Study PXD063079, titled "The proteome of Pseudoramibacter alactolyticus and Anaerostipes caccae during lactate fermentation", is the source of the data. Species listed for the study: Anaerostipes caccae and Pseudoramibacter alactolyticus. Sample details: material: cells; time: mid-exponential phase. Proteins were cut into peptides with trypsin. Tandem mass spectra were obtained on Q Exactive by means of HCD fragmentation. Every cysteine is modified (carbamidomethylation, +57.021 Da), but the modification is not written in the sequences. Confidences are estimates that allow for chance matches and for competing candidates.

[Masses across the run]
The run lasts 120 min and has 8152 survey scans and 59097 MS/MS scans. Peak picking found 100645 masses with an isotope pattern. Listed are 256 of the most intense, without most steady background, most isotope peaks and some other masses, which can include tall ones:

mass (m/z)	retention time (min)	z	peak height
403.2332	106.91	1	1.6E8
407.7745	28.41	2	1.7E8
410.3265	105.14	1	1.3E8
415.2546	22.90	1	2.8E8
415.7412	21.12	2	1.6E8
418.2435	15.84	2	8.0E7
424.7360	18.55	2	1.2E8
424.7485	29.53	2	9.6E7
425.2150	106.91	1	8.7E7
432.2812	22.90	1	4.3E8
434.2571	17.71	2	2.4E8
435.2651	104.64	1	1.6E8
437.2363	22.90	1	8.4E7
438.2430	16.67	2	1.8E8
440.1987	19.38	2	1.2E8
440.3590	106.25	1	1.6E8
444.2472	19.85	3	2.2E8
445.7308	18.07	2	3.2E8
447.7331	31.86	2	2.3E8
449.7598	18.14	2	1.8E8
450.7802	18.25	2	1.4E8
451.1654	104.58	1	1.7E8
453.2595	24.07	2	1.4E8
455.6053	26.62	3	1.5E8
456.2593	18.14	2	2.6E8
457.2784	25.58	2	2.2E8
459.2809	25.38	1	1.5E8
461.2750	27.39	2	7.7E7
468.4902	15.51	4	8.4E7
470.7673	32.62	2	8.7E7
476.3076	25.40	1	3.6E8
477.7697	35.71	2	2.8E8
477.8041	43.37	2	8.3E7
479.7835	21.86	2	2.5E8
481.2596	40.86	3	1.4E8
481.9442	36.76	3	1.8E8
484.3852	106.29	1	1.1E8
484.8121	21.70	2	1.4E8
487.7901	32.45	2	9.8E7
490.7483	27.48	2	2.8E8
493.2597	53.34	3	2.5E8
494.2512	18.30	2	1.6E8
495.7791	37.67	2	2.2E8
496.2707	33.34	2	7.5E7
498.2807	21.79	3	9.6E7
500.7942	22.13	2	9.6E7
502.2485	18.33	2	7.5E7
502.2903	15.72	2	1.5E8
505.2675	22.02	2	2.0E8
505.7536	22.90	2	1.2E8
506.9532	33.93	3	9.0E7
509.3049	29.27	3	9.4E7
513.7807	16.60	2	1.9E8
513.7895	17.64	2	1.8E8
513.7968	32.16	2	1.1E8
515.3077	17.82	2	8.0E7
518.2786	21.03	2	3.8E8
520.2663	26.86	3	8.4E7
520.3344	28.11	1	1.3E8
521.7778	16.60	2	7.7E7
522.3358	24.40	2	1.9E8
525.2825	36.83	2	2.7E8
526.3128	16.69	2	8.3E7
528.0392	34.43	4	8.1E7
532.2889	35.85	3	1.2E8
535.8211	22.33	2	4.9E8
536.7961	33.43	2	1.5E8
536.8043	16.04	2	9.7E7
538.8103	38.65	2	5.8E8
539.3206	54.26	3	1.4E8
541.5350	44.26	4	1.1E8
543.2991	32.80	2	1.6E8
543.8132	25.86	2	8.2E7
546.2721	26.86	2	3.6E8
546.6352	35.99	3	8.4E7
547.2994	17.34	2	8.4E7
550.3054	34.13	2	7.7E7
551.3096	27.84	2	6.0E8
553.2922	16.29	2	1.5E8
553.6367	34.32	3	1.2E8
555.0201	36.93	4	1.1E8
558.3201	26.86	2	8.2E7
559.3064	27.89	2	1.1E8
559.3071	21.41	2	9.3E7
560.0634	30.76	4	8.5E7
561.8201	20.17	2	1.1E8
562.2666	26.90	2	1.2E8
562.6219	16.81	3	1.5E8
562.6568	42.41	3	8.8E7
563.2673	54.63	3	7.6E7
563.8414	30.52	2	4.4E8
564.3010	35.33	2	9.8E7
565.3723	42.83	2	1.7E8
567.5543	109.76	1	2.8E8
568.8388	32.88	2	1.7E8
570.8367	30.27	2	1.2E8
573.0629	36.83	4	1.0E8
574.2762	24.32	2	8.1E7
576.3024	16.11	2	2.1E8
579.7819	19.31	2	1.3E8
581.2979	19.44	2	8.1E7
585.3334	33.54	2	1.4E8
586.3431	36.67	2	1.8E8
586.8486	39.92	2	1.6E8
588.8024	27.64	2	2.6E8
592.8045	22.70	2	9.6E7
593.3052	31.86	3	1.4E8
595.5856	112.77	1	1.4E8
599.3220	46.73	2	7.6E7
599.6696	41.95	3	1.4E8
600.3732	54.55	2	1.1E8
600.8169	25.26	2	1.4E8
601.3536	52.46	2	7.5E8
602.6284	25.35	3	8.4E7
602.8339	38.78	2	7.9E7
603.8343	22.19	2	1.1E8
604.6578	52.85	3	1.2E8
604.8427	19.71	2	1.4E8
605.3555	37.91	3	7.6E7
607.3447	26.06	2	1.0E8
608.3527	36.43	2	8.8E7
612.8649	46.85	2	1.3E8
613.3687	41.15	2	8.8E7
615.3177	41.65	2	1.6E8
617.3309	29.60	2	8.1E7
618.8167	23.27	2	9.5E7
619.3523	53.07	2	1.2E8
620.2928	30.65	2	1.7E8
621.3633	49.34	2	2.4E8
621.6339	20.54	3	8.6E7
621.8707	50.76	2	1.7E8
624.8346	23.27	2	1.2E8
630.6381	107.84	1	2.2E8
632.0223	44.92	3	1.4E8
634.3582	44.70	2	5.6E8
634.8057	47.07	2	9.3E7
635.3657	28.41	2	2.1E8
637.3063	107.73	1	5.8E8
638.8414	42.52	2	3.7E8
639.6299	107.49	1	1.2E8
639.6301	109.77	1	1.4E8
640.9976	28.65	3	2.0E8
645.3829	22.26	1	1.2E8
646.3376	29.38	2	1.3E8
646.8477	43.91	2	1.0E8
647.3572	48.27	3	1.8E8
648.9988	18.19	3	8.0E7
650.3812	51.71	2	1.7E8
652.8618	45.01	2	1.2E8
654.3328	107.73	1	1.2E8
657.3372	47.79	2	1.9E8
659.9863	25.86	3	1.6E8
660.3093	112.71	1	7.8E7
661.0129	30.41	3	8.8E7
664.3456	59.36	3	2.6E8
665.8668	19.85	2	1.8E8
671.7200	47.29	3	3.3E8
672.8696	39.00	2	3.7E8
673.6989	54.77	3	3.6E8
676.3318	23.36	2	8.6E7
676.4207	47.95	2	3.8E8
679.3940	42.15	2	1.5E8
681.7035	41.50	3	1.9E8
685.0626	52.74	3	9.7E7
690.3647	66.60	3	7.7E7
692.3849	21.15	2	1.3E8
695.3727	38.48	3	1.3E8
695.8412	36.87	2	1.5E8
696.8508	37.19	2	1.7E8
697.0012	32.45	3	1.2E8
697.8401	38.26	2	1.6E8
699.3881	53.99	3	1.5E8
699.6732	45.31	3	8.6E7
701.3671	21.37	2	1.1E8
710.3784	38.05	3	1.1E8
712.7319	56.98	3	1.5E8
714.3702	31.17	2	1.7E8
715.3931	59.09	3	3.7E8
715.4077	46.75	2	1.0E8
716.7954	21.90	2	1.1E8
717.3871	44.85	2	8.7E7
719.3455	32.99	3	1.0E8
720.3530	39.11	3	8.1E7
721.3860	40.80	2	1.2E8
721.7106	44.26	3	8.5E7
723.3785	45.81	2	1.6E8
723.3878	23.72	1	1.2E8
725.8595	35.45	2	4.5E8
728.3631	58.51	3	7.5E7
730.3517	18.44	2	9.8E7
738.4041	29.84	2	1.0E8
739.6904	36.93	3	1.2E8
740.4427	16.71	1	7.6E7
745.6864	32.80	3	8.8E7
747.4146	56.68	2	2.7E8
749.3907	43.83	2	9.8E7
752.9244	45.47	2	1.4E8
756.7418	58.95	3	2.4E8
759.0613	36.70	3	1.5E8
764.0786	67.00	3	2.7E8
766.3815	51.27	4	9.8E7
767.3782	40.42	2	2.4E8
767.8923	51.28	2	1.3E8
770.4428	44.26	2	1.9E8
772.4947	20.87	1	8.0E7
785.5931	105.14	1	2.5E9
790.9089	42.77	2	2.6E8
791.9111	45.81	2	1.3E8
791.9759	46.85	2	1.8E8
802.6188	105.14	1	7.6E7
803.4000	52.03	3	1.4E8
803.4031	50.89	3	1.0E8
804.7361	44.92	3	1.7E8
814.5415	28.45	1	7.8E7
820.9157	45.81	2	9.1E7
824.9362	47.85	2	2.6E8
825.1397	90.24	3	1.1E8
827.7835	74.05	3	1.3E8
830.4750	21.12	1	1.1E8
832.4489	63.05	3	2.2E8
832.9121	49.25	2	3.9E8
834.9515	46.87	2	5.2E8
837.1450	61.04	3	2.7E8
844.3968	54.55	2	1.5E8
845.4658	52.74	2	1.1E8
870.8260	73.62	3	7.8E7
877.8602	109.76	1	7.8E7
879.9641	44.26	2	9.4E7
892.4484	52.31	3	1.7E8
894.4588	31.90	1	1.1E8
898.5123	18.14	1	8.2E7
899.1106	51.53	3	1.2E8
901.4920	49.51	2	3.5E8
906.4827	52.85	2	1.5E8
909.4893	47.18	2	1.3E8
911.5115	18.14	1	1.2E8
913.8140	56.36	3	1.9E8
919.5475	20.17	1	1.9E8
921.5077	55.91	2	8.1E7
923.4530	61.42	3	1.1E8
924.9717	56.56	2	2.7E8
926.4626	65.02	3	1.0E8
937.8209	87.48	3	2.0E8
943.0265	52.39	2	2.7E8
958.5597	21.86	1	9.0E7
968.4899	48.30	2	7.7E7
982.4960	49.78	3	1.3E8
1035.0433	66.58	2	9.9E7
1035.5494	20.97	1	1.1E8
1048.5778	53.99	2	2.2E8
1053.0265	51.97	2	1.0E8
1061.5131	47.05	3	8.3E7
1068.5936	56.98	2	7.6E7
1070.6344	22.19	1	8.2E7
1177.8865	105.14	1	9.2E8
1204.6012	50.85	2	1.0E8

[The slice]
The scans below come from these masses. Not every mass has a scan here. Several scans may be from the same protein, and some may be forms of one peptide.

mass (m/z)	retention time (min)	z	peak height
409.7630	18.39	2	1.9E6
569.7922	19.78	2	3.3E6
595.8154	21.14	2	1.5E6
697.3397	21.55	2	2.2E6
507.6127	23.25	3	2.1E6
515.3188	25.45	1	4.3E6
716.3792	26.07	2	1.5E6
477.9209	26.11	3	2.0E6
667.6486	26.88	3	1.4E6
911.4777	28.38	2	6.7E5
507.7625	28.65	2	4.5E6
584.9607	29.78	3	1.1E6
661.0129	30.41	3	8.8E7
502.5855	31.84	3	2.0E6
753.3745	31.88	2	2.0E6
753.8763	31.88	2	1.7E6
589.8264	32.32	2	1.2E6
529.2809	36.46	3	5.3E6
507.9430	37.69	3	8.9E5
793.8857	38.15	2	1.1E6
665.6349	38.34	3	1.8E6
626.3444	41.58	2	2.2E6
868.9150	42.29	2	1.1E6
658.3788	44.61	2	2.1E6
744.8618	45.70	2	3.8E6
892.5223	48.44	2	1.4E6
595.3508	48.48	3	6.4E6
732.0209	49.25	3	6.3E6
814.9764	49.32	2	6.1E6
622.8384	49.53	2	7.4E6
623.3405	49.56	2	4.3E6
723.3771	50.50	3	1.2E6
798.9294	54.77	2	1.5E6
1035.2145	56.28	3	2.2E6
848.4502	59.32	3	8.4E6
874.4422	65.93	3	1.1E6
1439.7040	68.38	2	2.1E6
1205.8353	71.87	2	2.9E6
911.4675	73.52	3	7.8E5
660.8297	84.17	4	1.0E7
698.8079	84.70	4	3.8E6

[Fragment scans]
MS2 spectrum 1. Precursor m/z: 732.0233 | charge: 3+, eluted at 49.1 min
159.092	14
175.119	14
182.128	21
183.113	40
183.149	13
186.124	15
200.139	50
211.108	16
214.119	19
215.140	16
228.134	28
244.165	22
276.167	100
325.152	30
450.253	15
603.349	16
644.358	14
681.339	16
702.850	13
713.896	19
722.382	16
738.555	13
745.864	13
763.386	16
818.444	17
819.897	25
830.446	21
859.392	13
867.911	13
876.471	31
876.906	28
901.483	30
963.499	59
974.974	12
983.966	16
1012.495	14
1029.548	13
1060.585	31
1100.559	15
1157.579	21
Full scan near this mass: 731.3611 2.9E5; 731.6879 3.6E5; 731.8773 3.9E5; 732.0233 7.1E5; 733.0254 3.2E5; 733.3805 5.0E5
Matched peaks: y1 (175.12); y2 (276.17); y5 (603.35); y6 (763.39); y7 (876.47); y8 (963.50); y9 (1100.56); y10 (1157.58); y12++ (681.34); y13++ (745.86); y15++ (876.91); b2 (228.13); y15-H2O++ (867.91); b2-NH3 (211.11); b3-NH3 (325.15); a2 (200.14); internal-VN-CO (186.12); internal-VN (214.12)
Interpretation: QVNVDFEGFGHSLCIVDTR picked at isotope +1, secure

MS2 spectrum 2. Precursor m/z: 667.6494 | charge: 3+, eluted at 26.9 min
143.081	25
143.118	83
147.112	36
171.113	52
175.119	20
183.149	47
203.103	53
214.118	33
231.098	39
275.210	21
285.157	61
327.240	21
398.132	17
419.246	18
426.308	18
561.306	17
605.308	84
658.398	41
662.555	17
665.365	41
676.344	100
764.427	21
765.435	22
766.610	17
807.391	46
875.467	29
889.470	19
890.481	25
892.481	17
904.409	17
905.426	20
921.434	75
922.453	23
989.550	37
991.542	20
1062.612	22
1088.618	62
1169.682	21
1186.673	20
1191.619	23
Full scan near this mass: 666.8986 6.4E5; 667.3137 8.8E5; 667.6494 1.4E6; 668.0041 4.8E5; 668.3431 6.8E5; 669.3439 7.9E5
Matched peaks: y1 (147.11); y2 (275.21); y6 (665.37); y7 (764.43); y8 (892.48); y9 (991.54); y10 (1062.61); y11 (1191.62); b2 (231.10); y8-NH3 (875.47); a2 (203.10); internal-QVG (285.16); y7 iso1 (765.44)
Interpretation: TEENDGYEAVQVGFADKK picked at isotope +1, secure

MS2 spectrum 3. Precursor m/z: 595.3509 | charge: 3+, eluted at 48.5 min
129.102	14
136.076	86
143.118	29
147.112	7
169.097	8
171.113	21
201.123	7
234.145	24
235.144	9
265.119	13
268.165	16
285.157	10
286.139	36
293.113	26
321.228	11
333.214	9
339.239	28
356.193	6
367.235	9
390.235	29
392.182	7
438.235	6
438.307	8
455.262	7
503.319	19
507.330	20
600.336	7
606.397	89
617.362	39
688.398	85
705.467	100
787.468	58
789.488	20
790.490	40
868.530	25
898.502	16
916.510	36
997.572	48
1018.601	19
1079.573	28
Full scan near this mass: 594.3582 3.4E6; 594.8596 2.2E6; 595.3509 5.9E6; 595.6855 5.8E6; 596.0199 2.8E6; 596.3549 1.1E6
Matched peaks: y1 (147.11); y2 (234.15); y3 (333.21); y4 (390.24); y5 (503.32); y6 (617.36); y7 (688.40); y8 (787.47); y9 (916.51); y10 (1079.57); b3 (339.24); b5 (507.33); b6 (606.40); b7 (705.47); b8 (868.53); b9 (997.57); y1-H2O (129.10); y6-NH3 (600.34); y9-H2O (898.50); b3-H2O (321.23); internal-AV-CO (143.12); internal-PA (169.10); internal-AV (171.11); internal-YE-CO (265.12); internal-PAV (268.17); internal-VAN (285.16); internal-YE (293.11); internal-ANLG (356.19); internal-PAVV (367.24); internal-VYE (392.18); immonium Y (136.08)
Interpretation: KPIPAVVYEVANLGVSK, secure

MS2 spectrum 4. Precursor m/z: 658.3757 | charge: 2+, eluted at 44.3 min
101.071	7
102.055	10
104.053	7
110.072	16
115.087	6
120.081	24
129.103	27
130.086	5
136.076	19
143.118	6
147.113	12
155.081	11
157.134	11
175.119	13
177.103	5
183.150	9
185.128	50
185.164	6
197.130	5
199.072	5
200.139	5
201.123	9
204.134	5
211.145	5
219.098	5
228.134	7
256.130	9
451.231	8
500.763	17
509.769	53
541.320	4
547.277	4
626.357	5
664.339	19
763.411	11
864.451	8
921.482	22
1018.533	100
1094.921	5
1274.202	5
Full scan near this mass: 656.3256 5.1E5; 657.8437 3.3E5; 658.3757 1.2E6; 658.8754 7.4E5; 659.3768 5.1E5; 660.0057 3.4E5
Matched peaks: y1 (175.12); y3 (451.23); y5 (664.34); y6 (763.41); y7 (864.45); y8 (921.48); y9 (1018.53); y9++ (509.77); b2 (185.13); y9-H2O++ (500.76); a2 (157.13); internal-PG (155.08); internal-IP-CO (183.15); internal-TV (201.12); internal-IP (211.15); internal-PGT (256.13); immonium E (102.06); immonium F (120.08)
Interpretation: IAIPGTVNVFER, secure

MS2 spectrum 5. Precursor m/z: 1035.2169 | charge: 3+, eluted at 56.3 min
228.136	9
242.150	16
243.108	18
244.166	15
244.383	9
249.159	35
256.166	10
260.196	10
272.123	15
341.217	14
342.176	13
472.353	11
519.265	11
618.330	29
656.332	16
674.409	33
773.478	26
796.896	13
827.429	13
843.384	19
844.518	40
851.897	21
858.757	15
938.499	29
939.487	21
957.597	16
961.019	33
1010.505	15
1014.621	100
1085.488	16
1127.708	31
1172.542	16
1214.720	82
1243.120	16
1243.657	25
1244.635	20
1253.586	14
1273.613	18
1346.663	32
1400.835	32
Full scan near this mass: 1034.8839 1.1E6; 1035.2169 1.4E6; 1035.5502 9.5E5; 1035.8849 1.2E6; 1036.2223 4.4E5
Matched peaks: y2 (260.20); y4 (472.35); y6 (674.41); y7 (773.48); y8 (844.52); y9 (957.60); y10 (1014.62); y11 (1127.71); y12 (1214.72); y14 (1400.84); b4 (519.27); b5 (618.33); b11 (1346.66); b14++ (851.90); b14-NH3++ (843.38); a2 (249.16); internal-QV (228.14); internal-LQ (242.15); internal-QN (243.11); internal-GLAV (341.22); internal-QNV (342.18)
Interpretation: YLQNVYSNHQVNNQSVSIGLAVSDVILK picked at isotope +1, probable

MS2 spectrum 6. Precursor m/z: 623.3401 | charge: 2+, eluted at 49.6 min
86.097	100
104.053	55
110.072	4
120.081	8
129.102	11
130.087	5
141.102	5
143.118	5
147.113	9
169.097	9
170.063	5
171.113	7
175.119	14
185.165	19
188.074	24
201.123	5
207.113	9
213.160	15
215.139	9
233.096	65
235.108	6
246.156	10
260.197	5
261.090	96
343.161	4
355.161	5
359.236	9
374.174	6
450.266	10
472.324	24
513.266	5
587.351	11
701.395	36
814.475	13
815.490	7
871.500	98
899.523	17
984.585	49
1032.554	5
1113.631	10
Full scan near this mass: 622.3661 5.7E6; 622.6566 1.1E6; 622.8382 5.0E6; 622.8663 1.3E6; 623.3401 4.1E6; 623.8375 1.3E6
Matched peaks: y1 (175.12); y2 (246.16); y4 (472.32); y5 (587.35); y6 (701.40); y7 (814.48); y8 (871.50); y9 (984.59); y10 (1113.63); b2 (261.09); b3 (374.17); a2 (233.10); internal-IG-CO (143.12); internal-IG (171.11); internal-LND (343.16); immonium L/I (86.10); immonium M (104.05)
Interpretation: MEIGLNDLLAR picked at isotope +1, secure

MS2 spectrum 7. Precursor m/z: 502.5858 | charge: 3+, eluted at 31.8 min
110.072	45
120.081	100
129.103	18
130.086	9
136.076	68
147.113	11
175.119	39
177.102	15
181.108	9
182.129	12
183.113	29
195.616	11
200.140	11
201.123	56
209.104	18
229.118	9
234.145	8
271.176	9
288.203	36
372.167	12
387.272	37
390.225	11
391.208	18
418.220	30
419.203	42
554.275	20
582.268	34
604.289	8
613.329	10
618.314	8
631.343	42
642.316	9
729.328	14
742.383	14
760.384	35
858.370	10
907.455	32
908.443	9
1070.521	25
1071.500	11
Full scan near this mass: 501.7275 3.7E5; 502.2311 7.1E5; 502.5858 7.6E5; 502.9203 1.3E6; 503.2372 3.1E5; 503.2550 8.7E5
Matched peaks: y1 (175.12); y2 (288.20); y3 (387.27); y5 (631.34); y6 (760.38); y7 (907.46); y8 (1070.52); y9++ (604.29); y5-H2O (613.33); b4-H2O (418.22); b4-NH3 (419.20); b5-NH3 (582.27); a2 (200.14); a3 (271.18); internal-AH-CO (181.11); internal-AH (209.10); internal-AHY (372.17); immonium H (110.07); immonium F (120.08); immonium Y (136.08)
Interpretation: QVAHYFEEDVLR, secure

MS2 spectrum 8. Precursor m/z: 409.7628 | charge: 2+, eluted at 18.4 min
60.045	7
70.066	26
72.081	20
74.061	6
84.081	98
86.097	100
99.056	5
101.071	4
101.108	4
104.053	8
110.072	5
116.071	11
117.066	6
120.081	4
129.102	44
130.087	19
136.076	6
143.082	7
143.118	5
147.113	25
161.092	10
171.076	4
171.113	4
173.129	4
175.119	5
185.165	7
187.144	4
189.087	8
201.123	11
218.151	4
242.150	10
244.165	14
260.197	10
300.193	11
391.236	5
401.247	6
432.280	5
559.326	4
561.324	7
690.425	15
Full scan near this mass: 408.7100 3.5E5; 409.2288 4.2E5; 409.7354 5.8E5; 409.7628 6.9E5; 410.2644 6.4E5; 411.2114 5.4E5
Matched peaks: y1 (147.11); y2 (260.20); y3 (391.24); y6 (690.43); b5 (559.33); y1-H2O (129.10); y1-NH3 (130.09); a1 (101.11); precursor-NH3++ (401.25); internal-SLV (300.19); immonium S (60.05); immonium V (72.08); immonium K-NH3 (84.08); immonium L/I (86.10); immonium M (104.05)
Interpretation: KSLVMLK, secure

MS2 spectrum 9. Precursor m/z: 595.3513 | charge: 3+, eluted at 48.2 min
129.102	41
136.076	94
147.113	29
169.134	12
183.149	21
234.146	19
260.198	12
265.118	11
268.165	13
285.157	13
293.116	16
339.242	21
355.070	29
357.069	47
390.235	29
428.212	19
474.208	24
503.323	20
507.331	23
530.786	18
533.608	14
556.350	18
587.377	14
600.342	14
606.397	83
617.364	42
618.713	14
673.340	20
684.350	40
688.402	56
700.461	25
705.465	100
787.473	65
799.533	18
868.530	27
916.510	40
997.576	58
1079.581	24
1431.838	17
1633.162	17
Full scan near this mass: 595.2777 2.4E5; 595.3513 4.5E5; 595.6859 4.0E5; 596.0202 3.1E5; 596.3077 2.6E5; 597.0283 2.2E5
The same precursor as scan 3 and at about the same time. Recurring here: that scan's y2, y4, y5, y6, y7, y8, y9 and y10.
Matched peaks: y1 (147.11); y2 (234.15); y4 (390.24); y5 (503.32); y6 (617.36); y7 (688.40); y8 (787.47); y9 (916.51); y10 (1079.58); b3 (339.24); b5 (507.33); b6 (606.40); b7 (705.47); b8 (868.53); b9 (997.58); y1-H2O (129.10); y6-NH3 (600.34); internal-YE-CO (265.12); internal-PAV (268.17); internal-VAN (285.16); internal-YE (293.12); immonium Y (136.08)
Interpretation: KPIPAVVYEVANLGVSK, secure

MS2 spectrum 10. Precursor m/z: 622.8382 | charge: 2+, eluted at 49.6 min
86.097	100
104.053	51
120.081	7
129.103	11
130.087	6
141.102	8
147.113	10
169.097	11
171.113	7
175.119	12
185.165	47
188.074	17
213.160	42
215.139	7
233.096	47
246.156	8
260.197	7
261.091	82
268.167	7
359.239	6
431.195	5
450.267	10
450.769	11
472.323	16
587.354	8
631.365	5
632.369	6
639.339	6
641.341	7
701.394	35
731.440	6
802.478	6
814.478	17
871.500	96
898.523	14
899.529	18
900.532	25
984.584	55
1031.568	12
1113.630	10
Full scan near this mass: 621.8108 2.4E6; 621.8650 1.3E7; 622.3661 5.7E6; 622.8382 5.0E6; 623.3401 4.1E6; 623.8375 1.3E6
Matched peaks: y1 (175.12); y2 (246.16); y3 (359.24); y4 (472.32); y5 (587.35); y6 (701.39); y7 (814.48); y8 (871.50); y9 (984.58); y10 (1113.63); b2 (261.09); b4 (431.20); a2 (233.10); internal-IG (171.11); immonium L/I (86.10); immonium M (104.05)
Interpretation: MEIGLNDLLAR, secure

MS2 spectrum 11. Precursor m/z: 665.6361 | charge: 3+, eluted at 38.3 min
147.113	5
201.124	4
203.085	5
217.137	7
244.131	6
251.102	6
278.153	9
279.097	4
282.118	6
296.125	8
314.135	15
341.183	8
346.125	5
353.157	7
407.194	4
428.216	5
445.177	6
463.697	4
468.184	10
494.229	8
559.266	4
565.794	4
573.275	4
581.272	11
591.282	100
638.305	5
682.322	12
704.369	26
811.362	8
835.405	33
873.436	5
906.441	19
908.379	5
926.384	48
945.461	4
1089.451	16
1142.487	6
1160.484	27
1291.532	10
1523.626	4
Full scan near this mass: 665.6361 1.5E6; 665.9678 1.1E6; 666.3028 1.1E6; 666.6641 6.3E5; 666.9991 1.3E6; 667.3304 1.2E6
Matched peaks: y1 (147.11); y2 (278.15); y3 (407.19); y4 (494.23); y5 (591.28); y6 (704.37); y7 (835.41); y8 (906.44); b3 (282.12); b4 (353.16); b5 (468.18); b6 (581.27); b7 (682.32); b8 (811.36); b9 (926.38); b9++ (463.70); b10 (1089.45); b11 (1160.48); b12 (1291.53); y5-H2O (573.28); b9-H2O (908.38); internal-AM (203.09); internal-DY-CO (251.10); internal-DY (279.10); internal-PSE-H2O (296.13); internal-PSE (314.14); internal-TED (346.13); internal-PSEM (445.18)
Interpretation: GSHADLTEDYAMIPSEMK, secure

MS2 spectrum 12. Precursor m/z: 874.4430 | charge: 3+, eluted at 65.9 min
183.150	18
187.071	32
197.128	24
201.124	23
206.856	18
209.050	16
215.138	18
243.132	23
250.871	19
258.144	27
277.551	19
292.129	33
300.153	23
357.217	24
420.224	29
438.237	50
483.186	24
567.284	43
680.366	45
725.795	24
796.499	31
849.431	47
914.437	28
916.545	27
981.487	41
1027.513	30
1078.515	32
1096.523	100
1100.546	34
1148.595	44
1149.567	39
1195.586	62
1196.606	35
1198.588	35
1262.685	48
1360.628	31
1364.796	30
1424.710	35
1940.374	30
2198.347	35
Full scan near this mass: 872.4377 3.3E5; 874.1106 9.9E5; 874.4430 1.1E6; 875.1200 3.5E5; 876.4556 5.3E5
Matched peaks: y3 (438.24); y4 (567.28); y5 (680.37); y8 (981.49); y9 (1096.52); y10 (1195.59); b2 (187.07); b3 (300.15); b10 (1148.60); b12 (1424.71); y2-NH3 (258.14); y3-H2O (420.22); y7-NH3 (849.43); y9-H2O (1078.52); internal-SL (201.12); internal-YQ (292.13); internal-LKD (357.22)
Interpretation: EGIYESLLKDIYVDDSVLEYQK picked at isotope +2, probable

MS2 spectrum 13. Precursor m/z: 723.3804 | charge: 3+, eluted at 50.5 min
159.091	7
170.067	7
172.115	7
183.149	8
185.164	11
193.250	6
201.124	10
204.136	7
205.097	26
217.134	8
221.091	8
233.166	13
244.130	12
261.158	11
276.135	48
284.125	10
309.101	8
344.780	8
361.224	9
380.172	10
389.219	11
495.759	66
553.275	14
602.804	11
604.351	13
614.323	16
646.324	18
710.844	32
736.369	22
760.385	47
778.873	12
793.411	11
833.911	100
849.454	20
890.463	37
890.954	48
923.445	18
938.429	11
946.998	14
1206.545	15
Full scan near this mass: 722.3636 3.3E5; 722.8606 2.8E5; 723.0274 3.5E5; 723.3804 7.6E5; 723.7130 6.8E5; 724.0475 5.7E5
Matched peaks: y6 (614.32); y9++ (495.76); y10++ (553.28); y11++ (602.80); y12++ (646.32); y13++ (710.84); y14++ (760.39); y15++ (833.91); y16++ (890.46); y17++ (947.00); b2 (205.10); b3 (276.14); b4 (389.22); b16++ (890.95); a4 (361.22); internal-GY (221.09); internal-LF-CO (233.17); internal-LF (261.16)
Interpretation: FGALLFVESVN(deam)GYRPEAAAR, secure

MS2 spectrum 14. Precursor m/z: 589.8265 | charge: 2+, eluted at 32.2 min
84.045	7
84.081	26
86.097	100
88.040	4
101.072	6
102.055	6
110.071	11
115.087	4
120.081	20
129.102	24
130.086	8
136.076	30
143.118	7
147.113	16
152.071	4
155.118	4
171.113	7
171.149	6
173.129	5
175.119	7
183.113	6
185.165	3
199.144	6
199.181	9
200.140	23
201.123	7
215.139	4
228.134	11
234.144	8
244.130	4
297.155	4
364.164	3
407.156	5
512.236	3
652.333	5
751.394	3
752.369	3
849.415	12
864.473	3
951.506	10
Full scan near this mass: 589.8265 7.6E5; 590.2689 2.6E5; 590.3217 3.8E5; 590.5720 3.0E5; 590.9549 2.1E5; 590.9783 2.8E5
Matched peaks: y1 (147.11); y5 (652.33); y6 (751.39); y7 (864.47); y8 (951.51); b2 (228.13); y1-H2O (129.10); y1-NH3 (130.09); b3-H2O (297.16); a2 (200.14); internal-LS-CO (173.13); internal-LS-H2O (183.11); internal-LS (201.12); internal-QYD (407.16); immonium Q-NH3 (84.05); immonium K-NH3 (84.08); immonium L/I (86.10); immonium D (88.04); immonium Q (101.07); immonium Y (136.08)
Interpretation: NLSLVQYDVK, secure

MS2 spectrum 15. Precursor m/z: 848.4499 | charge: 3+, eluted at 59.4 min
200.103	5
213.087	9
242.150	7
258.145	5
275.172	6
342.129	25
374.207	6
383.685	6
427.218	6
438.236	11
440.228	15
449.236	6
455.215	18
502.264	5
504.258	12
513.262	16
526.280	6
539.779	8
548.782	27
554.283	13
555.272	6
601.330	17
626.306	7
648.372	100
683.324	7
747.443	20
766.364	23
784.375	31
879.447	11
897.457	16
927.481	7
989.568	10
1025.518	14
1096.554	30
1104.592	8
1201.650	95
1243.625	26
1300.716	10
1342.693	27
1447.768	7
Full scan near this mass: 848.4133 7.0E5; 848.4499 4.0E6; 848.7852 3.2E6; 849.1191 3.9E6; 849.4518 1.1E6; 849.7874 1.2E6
Matched peaks: y2 (275.17); y3 (438.24); y5 (648.37); y6 (747.44); y8 (989.57); y9 (1104.59); y10 (1201.65); y10++ (601.33); y11 (1300.72); b6 (555.27); b7 (626.31); b8 (683.32); b9 (784.38); b10 (897.46); b10++ (449.24); b11 (1025.52); b11++ (513.26); b12 (1096.55); b12++ (548.78); b13 (1243.63); b14 (1342.69); y2-NH3 (258.15); b9-H2O (766.36); b9-H2O++ (383.69); b10-H2O (879.45); b10-H2O++ (440.23); b11-H2O++ (504.26); b12-H2O++ (539.78); internal-QA (200.10); internal-PD (213.09); internal-IQ (242.15); internal-PDE (342.13); internal-PLY (374.21); internal-PDEI (455.22); internal-PLYQ (502.26); internal-PDEIV (554.28)
Interpretation: VHGGGFAGTIQAFVPDEIVPLYQK, secure

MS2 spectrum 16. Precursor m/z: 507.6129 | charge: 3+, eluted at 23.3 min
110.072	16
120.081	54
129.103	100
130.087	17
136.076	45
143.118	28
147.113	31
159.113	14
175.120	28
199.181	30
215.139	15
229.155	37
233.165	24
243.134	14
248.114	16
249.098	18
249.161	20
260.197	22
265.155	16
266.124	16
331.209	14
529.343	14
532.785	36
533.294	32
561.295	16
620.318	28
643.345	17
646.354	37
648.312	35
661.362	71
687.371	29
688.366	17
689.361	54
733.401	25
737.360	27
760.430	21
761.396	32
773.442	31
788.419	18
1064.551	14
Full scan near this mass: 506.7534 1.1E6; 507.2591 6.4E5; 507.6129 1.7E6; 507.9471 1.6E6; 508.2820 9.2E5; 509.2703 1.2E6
Matched peaks: y1 (147.11); y9 (1064.55); y9++ (532.79); y1-H2O (129.10); y1-NH3 (130.09); a2 (199.18); immonium Y (136.08)
Interpretation: ILETPYIKEEGTK, uncertain

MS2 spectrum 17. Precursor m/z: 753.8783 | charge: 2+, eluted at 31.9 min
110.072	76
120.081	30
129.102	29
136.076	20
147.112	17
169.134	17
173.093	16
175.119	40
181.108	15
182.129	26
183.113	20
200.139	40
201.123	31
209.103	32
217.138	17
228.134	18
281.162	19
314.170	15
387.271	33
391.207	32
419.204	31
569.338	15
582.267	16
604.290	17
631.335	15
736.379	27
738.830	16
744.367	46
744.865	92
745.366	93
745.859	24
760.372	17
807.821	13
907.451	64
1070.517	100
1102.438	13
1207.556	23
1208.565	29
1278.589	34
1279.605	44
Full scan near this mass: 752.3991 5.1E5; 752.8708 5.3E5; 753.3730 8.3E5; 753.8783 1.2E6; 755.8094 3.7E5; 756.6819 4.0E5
Matched peaks: y1 (175.12); y3 (387.27); y5 (631.34); y6 (760.37); y7 (907.45); y8 (1070.52); y9 (1207.56); y9++ (604.29); b2 (228.13); b3-H2O (281.16); b4-NH3 (419.20); b5-NH3 (582.27); b9-NH3 (1102.44); a2 (200.14); precursor-H2O++ (744.37); precursor-NH3++ (744.87); internal-AH-CO (181.11); internal-AH (209.10); immonium H (110.07); immonium F (120.08); immonium Y (136.08); precursor-NH3++ iso1 (745.37); y9 iso1 (1208.57)
Interpretation: QVAHYFEEDVLR picked at isotope +1, secure

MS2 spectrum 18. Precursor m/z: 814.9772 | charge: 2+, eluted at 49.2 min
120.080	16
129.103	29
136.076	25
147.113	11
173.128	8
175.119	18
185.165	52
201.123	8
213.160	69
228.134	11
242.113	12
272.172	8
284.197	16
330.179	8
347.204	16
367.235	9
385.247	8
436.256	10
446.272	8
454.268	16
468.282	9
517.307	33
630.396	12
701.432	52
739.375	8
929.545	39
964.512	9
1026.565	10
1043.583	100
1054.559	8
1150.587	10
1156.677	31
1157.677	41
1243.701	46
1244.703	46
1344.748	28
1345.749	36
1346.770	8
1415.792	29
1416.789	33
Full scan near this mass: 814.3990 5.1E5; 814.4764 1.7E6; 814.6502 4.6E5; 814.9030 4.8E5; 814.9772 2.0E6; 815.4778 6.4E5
Matched peaks: y1 (175.12); y3 (347.20); y4 (446.27); y5 (517.31); y6 (630.40); y7 (701.43); y9 (929.55); y10 (1043.58); y11 (1156.68); y12 (1243.70); y13 (1344.75); y14 (1415.79); b2 (213.16); b3 (284.20); b4 (385.25); y3-NH3 (330.18); y10-NH3 (1026.57); b4-H2O (367.24); b5-H2O (454.27); a2 (185.17); internal-SI-CO (173.13); internal-SI (201.12); internal-IN (228.13); y11 iso1 (1157.68); y12 iso1 (1244.70); y13 iso1 (1345.75); y14 iso1 (1416.79)
Interpretation: VLATSINLDAIAVTAR picked at isotope +1, secure

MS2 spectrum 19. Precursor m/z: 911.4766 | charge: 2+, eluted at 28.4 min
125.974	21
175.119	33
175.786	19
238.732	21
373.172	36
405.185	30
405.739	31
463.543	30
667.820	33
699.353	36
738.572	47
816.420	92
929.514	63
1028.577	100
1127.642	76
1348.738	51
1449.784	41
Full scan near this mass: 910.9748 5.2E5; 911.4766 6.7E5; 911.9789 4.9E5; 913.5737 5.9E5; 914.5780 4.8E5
Matched peaks: y1 (175.12); y7 (816.42); y8 (929.51); y9 (1028.58); y10 (1127.64); b3 (373.17)
Interpretation: DKETGYVVITPTQVDR picked at isotope +1, probable

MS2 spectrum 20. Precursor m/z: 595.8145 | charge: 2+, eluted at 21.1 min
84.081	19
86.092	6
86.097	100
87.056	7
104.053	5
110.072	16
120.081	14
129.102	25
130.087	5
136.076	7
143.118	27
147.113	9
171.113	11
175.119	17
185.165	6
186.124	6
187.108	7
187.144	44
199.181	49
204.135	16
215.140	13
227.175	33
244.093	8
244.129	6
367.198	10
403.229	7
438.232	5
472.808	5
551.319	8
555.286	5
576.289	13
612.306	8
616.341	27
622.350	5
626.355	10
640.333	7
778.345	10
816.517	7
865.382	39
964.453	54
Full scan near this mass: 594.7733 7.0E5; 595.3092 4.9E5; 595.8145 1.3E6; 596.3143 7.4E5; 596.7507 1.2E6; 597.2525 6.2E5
Matched peaks: y1 (175.12); y5 (576.29); y7 (778.35); y8 (865.38); y9 (964.45); b2 (227.18); a2 (199.18); internal-VS (187.11); immonium L/I (86.10); immonium N (87.06); immonium M (104.05)
Interpretation: IIVSSDGNMVR, secure

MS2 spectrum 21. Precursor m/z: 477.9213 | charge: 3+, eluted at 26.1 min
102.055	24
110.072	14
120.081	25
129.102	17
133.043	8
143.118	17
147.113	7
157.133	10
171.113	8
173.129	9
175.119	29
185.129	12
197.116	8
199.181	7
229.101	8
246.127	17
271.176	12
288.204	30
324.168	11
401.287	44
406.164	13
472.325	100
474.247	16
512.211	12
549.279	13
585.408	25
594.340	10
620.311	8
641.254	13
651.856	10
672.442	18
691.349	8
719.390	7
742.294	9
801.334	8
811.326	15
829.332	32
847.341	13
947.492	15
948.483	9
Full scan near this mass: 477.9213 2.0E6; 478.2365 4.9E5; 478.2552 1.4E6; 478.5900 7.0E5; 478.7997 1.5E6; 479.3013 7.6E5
Matched peaks: y1 (175.12); y2 (288.20); y3 (401.29); y4 (472.33); y5 (585.41); y6 (672.44); y10++ (594.34); y11++ (651.86); b7 (847.34); y2-NH3 (271.18); b4-H2O (512.21); b5-H2O (641.25); b6-H2O (742.29); b7-H2O (829.33); b11-H2O++ (620.31); a1 (102.06); internal-LA-CO (157.13); internal-LA (185.13)
Interpretation: EDERETSLALIR, secure

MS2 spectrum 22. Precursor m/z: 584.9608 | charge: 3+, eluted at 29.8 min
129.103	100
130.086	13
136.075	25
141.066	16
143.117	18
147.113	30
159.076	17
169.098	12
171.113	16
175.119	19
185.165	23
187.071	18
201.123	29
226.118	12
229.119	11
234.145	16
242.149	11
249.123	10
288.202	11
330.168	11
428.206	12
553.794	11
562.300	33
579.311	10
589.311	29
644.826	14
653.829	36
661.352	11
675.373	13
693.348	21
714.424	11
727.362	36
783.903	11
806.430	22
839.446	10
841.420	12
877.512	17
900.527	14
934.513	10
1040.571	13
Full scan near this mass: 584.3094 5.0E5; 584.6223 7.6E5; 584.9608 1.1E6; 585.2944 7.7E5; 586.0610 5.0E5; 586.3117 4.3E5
Matched peaks: y1 (147.11); y2 (234.15); y7 (693.35); y8 (806.43); y9 (934.51); y11++ (553.79); y12++ (589.31); y13++ (653.83); y14++ (727.36); y15++ (783.90); y16++ (841.42); b2 (187.07); y1-H2O (129.10); y1-NH3 (130.09); y13-H2O++ (644.83); a2 (159.08)
Interpretation: ADIFEAGDKIDATATSK, secure

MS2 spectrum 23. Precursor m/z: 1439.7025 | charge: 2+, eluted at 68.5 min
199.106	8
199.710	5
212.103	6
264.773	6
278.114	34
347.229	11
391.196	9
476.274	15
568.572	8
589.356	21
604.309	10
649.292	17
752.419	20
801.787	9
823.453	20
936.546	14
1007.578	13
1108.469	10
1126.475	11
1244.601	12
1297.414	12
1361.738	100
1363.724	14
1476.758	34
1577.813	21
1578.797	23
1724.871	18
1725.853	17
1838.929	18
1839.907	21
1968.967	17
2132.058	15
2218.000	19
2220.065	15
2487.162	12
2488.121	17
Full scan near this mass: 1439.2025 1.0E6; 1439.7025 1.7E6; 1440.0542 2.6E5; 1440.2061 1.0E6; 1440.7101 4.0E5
Matched peaks: -
Interpretation: unknown

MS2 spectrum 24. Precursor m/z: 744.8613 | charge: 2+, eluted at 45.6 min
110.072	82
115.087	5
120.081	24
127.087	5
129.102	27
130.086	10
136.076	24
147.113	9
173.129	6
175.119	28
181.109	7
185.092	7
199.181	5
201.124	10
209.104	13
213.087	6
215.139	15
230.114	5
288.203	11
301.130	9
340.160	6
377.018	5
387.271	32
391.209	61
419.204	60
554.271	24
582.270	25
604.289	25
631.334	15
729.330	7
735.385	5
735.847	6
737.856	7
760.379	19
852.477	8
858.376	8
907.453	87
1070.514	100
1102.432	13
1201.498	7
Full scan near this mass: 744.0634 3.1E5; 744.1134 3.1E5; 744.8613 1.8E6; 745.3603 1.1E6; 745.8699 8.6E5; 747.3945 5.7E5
Compared with scan 7, this peptide measures about 17.03 Da lighter. Shared peaks include that scan's y1, y2, y3, y5, y6, y7, y8 and y9++.
Matched peaks: y1 (175.12); y2 (288.20); y3 (387.27); y5 (631.33); y6 (760.38); y7 (907.45); y8 (1070.51); y9++ (604.29); b4 (419.20); b5 (582.27); b6 (729.33); b7 (858.38); b9 (1102.43); b10 (1201.50); a4 (391.21); a5 (554.27); precursor-H2O++ (735.85); internal-AH-CO (181.11); internal-AH (209.10); internal-HY (301.13); immonium H (110.07); immonium F (120.08); immonium Y (136.08)
Interpretation: (pyro)-QVAHYFEEDVLR, secure

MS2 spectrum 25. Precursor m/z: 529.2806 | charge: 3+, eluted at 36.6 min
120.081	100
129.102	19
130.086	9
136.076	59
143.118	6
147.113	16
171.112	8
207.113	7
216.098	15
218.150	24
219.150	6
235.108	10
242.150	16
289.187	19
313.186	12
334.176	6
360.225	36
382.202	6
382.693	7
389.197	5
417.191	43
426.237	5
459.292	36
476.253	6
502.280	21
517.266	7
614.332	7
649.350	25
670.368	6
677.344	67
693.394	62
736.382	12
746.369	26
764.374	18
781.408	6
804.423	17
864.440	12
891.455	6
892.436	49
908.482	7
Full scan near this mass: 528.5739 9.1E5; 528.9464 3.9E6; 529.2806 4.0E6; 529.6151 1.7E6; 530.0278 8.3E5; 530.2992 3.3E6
Matched peaks: y1 (147.11); y2 (218.15); y3 (289.19); y4 (360.23); y5 (459.29); y7 (693.39); y9 (908.48); y12++ (649.35); b3 (417.19); b5 (677.34); b6 (764.37); b6++ (382.69); b7 (892.44); y1-H2O (129.10); y1-NH3 (130.09); y8-NH3 (804.42); y9-NH3 (891.46); b6-H2O (746.37); a3 (389.20); a6 (736.38); a7 (864.44); internal-AV-CO (143.12); internal-AV (171.11); internal-FS-CO (207.11); internal-SQ (216.10); internal-FS (235.11); internal-AVA (242.15); internal-AVAA (313.19); internal-YAV (334.18); internal-LFSQ (476.25); immonium F (120.08); immonium Y (136.08)
Interpretation: RMELFSQYAVAAAK picked at isotope +1, probable

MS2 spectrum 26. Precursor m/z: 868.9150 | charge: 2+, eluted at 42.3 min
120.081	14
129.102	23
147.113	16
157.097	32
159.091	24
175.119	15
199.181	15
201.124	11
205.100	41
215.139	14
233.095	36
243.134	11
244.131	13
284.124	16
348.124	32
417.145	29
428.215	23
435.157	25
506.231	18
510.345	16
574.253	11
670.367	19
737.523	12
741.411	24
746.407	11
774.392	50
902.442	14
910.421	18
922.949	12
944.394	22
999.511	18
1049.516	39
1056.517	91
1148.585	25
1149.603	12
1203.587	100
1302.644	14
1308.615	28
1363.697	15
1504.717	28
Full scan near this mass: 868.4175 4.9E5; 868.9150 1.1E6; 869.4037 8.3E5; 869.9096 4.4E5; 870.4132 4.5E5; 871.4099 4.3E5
Matched peaks: y1 (147.11); y4 (510.35); y5 (670.37); y6 (741.41); y8 (999.51); y9 (1056.52); y10 (1203.59); y11 (1302.64); y13 (1504.72); b2 (233.10); b3 (348.12); b4 (435.16); y1-H2O (129.10); b4-H2O (417.15); a2 (205.10); immonium F (120.08)
Interpretation: TMDSVFGEEACHILK, probable

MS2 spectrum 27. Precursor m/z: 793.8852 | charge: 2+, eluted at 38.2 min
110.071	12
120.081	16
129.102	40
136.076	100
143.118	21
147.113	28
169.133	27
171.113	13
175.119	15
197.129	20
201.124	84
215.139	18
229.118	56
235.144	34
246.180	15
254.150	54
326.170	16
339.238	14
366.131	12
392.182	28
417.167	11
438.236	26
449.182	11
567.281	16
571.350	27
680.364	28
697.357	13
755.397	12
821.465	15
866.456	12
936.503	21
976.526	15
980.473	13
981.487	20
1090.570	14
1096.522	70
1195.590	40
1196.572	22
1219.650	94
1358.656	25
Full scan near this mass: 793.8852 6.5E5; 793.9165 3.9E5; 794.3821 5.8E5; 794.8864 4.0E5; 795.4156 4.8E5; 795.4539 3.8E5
Matched peaks: y1 (147.11); y3 (438.24); y4 (567.28); y5 (680.36); y7 (866.46); y8 (981.49); y9 (1096.52); y10 (1195.59); y11 (1358.66); b2 (229.12); b3 (392.18); y1-H2O (129.10); a2 (201.12); immonium Y (136.08)
Interpretation: DIYVDDSVLEYQK, secure

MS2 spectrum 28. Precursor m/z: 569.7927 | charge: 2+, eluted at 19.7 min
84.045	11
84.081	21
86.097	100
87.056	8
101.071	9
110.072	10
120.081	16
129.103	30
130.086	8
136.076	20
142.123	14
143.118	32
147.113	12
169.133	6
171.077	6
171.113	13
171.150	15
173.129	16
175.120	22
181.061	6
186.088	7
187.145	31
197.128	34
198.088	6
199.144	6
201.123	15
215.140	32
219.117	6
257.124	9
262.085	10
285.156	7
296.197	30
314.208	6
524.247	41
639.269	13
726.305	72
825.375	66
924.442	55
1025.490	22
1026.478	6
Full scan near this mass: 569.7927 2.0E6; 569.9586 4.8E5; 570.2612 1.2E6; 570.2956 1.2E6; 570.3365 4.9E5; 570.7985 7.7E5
Matched peaks: y1 (175.12); y4 (524.25); y5 (639.27); y6 (726.31); y7 (825.38); y8 (924.44); y9 (1025.49); b2 (215.14); b3 (314.21); b2-H2O (197.13); b3-H2O (296.20); a2 (187.15); internal-VV-CO (171.15); internal-TV-CO (173.13); internal-VV (199.14); internal-TV (201.12); immonium E-H2O (84.05); immonium L/I (86.10); immonium Y (136.08)
Interpretation: ITVVSDGYER, secure

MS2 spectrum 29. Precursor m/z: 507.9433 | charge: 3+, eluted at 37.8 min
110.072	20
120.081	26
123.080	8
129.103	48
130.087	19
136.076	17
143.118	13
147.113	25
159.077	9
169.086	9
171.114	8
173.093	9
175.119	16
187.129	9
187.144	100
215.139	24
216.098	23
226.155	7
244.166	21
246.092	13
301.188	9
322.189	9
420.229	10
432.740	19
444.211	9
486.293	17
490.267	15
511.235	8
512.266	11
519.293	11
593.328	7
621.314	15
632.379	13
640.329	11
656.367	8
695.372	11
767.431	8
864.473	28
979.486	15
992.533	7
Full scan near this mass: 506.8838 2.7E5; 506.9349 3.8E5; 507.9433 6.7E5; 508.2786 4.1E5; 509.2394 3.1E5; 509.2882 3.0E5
Matched peaks: y1 (147.11); y2 (244.17); y4 (512.27); y7 (767.43); y8 (864.47); y8++ (432.74); b2 (215.14); y1-H2O (129.10); y1-NH3 (130.09); y2-H2O (226.16); b7-H2O (640.33); b11-H2O (992.53); a2 (187.14); internal-GL-CO (143.12); internal-TG (159.08); internal-GL (171.11); internal-TGG (216.10); internal-ALH (322.19); internal-PAALHM (621.31); immonium H (110.07)
Interpretation: TLTGGLDPAALHMPK, secure

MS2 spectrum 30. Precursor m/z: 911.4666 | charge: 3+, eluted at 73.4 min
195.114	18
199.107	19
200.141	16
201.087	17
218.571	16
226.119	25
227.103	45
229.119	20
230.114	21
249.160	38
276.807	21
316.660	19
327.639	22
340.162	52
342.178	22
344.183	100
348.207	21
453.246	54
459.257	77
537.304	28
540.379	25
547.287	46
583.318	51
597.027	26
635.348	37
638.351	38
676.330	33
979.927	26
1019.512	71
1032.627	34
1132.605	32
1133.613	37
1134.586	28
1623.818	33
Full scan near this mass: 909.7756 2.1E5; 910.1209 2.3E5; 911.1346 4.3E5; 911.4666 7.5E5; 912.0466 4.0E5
Matched peaks: -
Interpretation: not identified

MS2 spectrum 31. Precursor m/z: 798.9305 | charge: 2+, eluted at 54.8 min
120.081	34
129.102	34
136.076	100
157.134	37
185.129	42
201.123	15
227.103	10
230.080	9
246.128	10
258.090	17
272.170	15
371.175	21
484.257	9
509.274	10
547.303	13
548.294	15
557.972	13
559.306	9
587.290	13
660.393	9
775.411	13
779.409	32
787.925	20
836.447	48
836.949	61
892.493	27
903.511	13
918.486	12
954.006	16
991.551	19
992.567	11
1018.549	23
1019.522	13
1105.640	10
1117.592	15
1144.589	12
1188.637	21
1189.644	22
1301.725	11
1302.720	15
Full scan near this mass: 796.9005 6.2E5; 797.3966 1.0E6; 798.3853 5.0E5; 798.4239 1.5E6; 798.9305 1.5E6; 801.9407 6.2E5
Matched peaks: y4 (509.27); y7 (779.41); y8 (892.49); y9 (991.55); y1-H2O (129.10); b6-H2O (587.29); immonium F (120.08)
Interpretation: GTFGELVIGNVFQSK picked at isotope +1, favoured

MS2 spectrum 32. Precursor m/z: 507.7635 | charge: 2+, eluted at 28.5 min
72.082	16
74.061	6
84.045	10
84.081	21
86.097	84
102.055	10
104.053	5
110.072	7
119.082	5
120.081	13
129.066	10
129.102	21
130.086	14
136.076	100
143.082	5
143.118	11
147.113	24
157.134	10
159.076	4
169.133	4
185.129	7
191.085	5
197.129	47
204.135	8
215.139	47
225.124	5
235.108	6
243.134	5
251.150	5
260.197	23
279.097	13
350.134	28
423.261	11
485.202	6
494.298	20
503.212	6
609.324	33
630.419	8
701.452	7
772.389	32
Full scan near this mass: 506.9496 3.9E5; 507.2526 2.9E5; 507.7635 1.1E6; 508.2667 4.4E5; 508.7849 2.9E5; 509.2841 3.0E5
Matched peaks: y1 (147.11); y2 (260.20); y3 (423.26); y4 (494.30); y5 (609.32); y6 (772.39); b2 (243.13); y1-H2O (129.10); y1-NH3 (130.09); b2-H2O (225.12); b4-H2O (503.21); a1 (102.06); a2 (215.14); internal-AY (235.11); internal-YD (279.10); internal-YDA (350.13); immonium E-H2O (84.05); immonium K-NH3 (84.08); immonium L/I (86.10); immonium Y (136.08)
Interpretation: EIYDAYLK, secure

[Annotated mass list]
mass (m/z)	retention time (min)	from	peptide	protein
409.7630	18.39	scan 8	KSLVMLK	rplC
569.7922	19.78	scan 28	ITVVSDGYER	GHMP kinase, N-terminal domain protein (B0MBI1)
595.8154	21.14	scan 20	IIVSSDGNMVR	Lipoprotein (B0MBL1)
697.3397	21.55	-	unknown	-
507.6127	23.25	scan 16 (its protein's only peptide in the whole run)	ILETPYIKEEGTK (uncertain)	nfo, if the peptide is right (rests on one peptide)
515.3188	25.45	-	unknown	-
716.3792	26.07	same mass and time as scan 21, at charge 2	EDERETSLALIR	GHMP kinase, N-terminal domain protein (B0MBI1)
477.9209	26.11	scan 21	EDERETSLALIR	GHMP kinase, N-terminal domain protein (B0MBI1)
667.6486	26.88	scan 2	TEENDGYEAVQVGFADKK picked at isotope +1	rplC
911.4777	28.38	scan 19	DKETGYVVITPTQVDR picked at isotope +1	L-ribulose-5-phosphate 4-epimerase (B0MFP7)
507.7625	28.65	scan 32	EIYDAYLK	L-ribulose-5-phosphate 4-epimerase (B0MFP7)
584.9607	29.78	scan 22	ADIFEAGDKIDATATSK	rplC
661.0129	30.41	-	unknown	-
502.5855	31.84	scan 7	QVAHYFEEDVLR	GHMP kinase, N-terminal domain protein (B0MBI1)
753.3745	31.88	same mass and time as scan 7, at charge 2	QVAHYFEEDVLR	GHMP kinase, N-terminal domain protein (B0MBI1)
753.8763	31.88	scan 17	QVAHYFEEDVLR picked at isotope +1	GHMP kinase, N-terminal domain protein (B0MBI1)
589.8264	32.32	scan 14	NLSLVQYDVK	Lipoprotein (B0MBL1)
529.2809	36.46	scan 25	RMELFSQYAVAAAK picked at isotope +1	fabF
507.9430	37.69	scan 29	TLTGGLDPAALHMPK	rho
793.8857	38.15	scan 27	DIYVDDSVLEYQK	GHMP kinase, N-terminal domain protein (B0MBI1)
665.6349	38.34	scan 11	GSHADLTEDYAMIPSEMK	GHMP kinase, N-terminal domain protein (B0MBI1)
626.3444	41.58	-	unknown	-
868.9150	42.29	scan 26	TMDSVFGEEACHILK	GHMP kinase, N-terminal domain protein (B0MBI1)
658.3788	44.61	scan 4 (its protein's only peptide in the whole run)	IAIPGTVNVFER	truA (rests on one peptide)
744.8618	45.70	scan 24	(pyro)-QVAHYFEEDVLR	GHMP kinase, N-terminal domain protein (B0MBI1)
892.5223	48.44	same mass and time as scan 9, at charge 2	KPIPAVVYEVANLGVSK	L-ribulose-5-phosphate 4-epimerase (B0MFP7)
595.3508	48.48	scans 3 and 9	KPIPAVVYEVANLGVSK	L-ribulose-5-phosphate 4-epimerase (B0MFP7)
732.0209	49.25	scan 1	QVNVDFEGFGHSLCIVDTR picked at isotope +1	GHMP kinase, N-terminal domain protein (B0MBI1)
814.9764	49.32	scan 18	VLATSINLDAIAVTAR picked at isotope +1	GHMP kinase, N-terminal domain protein (B0MBI1)
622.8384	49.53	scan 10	MEIGLNDLLAR	GHMP kinase, N-terminal domain protein (B0MBI1)
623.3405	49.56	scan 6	MEIGLNDLLAR picked at isotope +1	GHMP kinase, N-terminal domain protein (B0MBI1)
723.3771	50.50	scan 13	FGALLFVESVN(deam)GYRPEAAAR	rho
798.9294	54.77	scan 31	GTFGELVIGNVFQSK picked at isotope +1 (uncertain)	Lipoprotein (B0MBL1), if the peptide is right
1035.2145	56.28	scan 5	YLQNVYSNHQVNNQSVSIGLAVSDVILK picked at isotope +1	GHMP kinase, N-terminal domain protein (B0MBI1)
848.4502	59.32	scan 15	VHGGGFAGTIQAFVPDEIVPLYQK	GHMP kinase, N-terminal domain protein (B0MBI1)
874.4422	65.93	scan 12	EGIYESLLKDIYVDDSVLEYQK picked at isotope +2	GHMP kinase, N-terminal domain protein (B0MBI1)
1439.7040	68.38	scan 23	unknown	-
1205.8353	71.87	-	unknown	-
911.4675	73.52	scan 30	unknown	-
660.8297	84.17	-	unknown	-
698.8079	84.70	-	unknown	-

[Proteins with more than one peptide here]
- Scans 1, 5, 6, 7, 10, 11, 12, 15, 17, 18, 21, 24, 26, 27 and 28: 12 peptides of GHMP kinase, N-terminal domain protein (ANACAC_01002, B0MBI1, Anaerostipes caccae). These scans cover residues 13-34, 76-91, 97-129, 231-279, 344-371 and 378-416 of its 426 residues.
- Scans 2, 8 and 22: 3 peptides of Large ribosomal subunit protein uL3 (rplC, B0MGT7, Anaerostipes caccae). These scans cover residues 40-57, 99-115 and 198-204 of its 209 residues.
- Scans 3, 9, 19 and 32: 3 peptides of L-ribulose-5-phosphate 4-epimerase (ANACAC_02146, B0MFP7, Anaerostipes caccae). These scans cover residues 33-48, 110-126 and 170-177 of its 222 residues.
- Scans 13 and 29: 2 peptides of Transcription termination factor Rho (rho, B0M9F2, Anaerostipes caccae). These scans cover residues 143-162 and 317-331 of its 456 residues.
- Scans 14 and 20: 2 peptides of Lipoprotein (ANACAC_01032, B0MBL1, Anaerostipes caccae). These scans cover residues 107-117 and 211-220 of its 378 residues. Scan 31 may belong here too.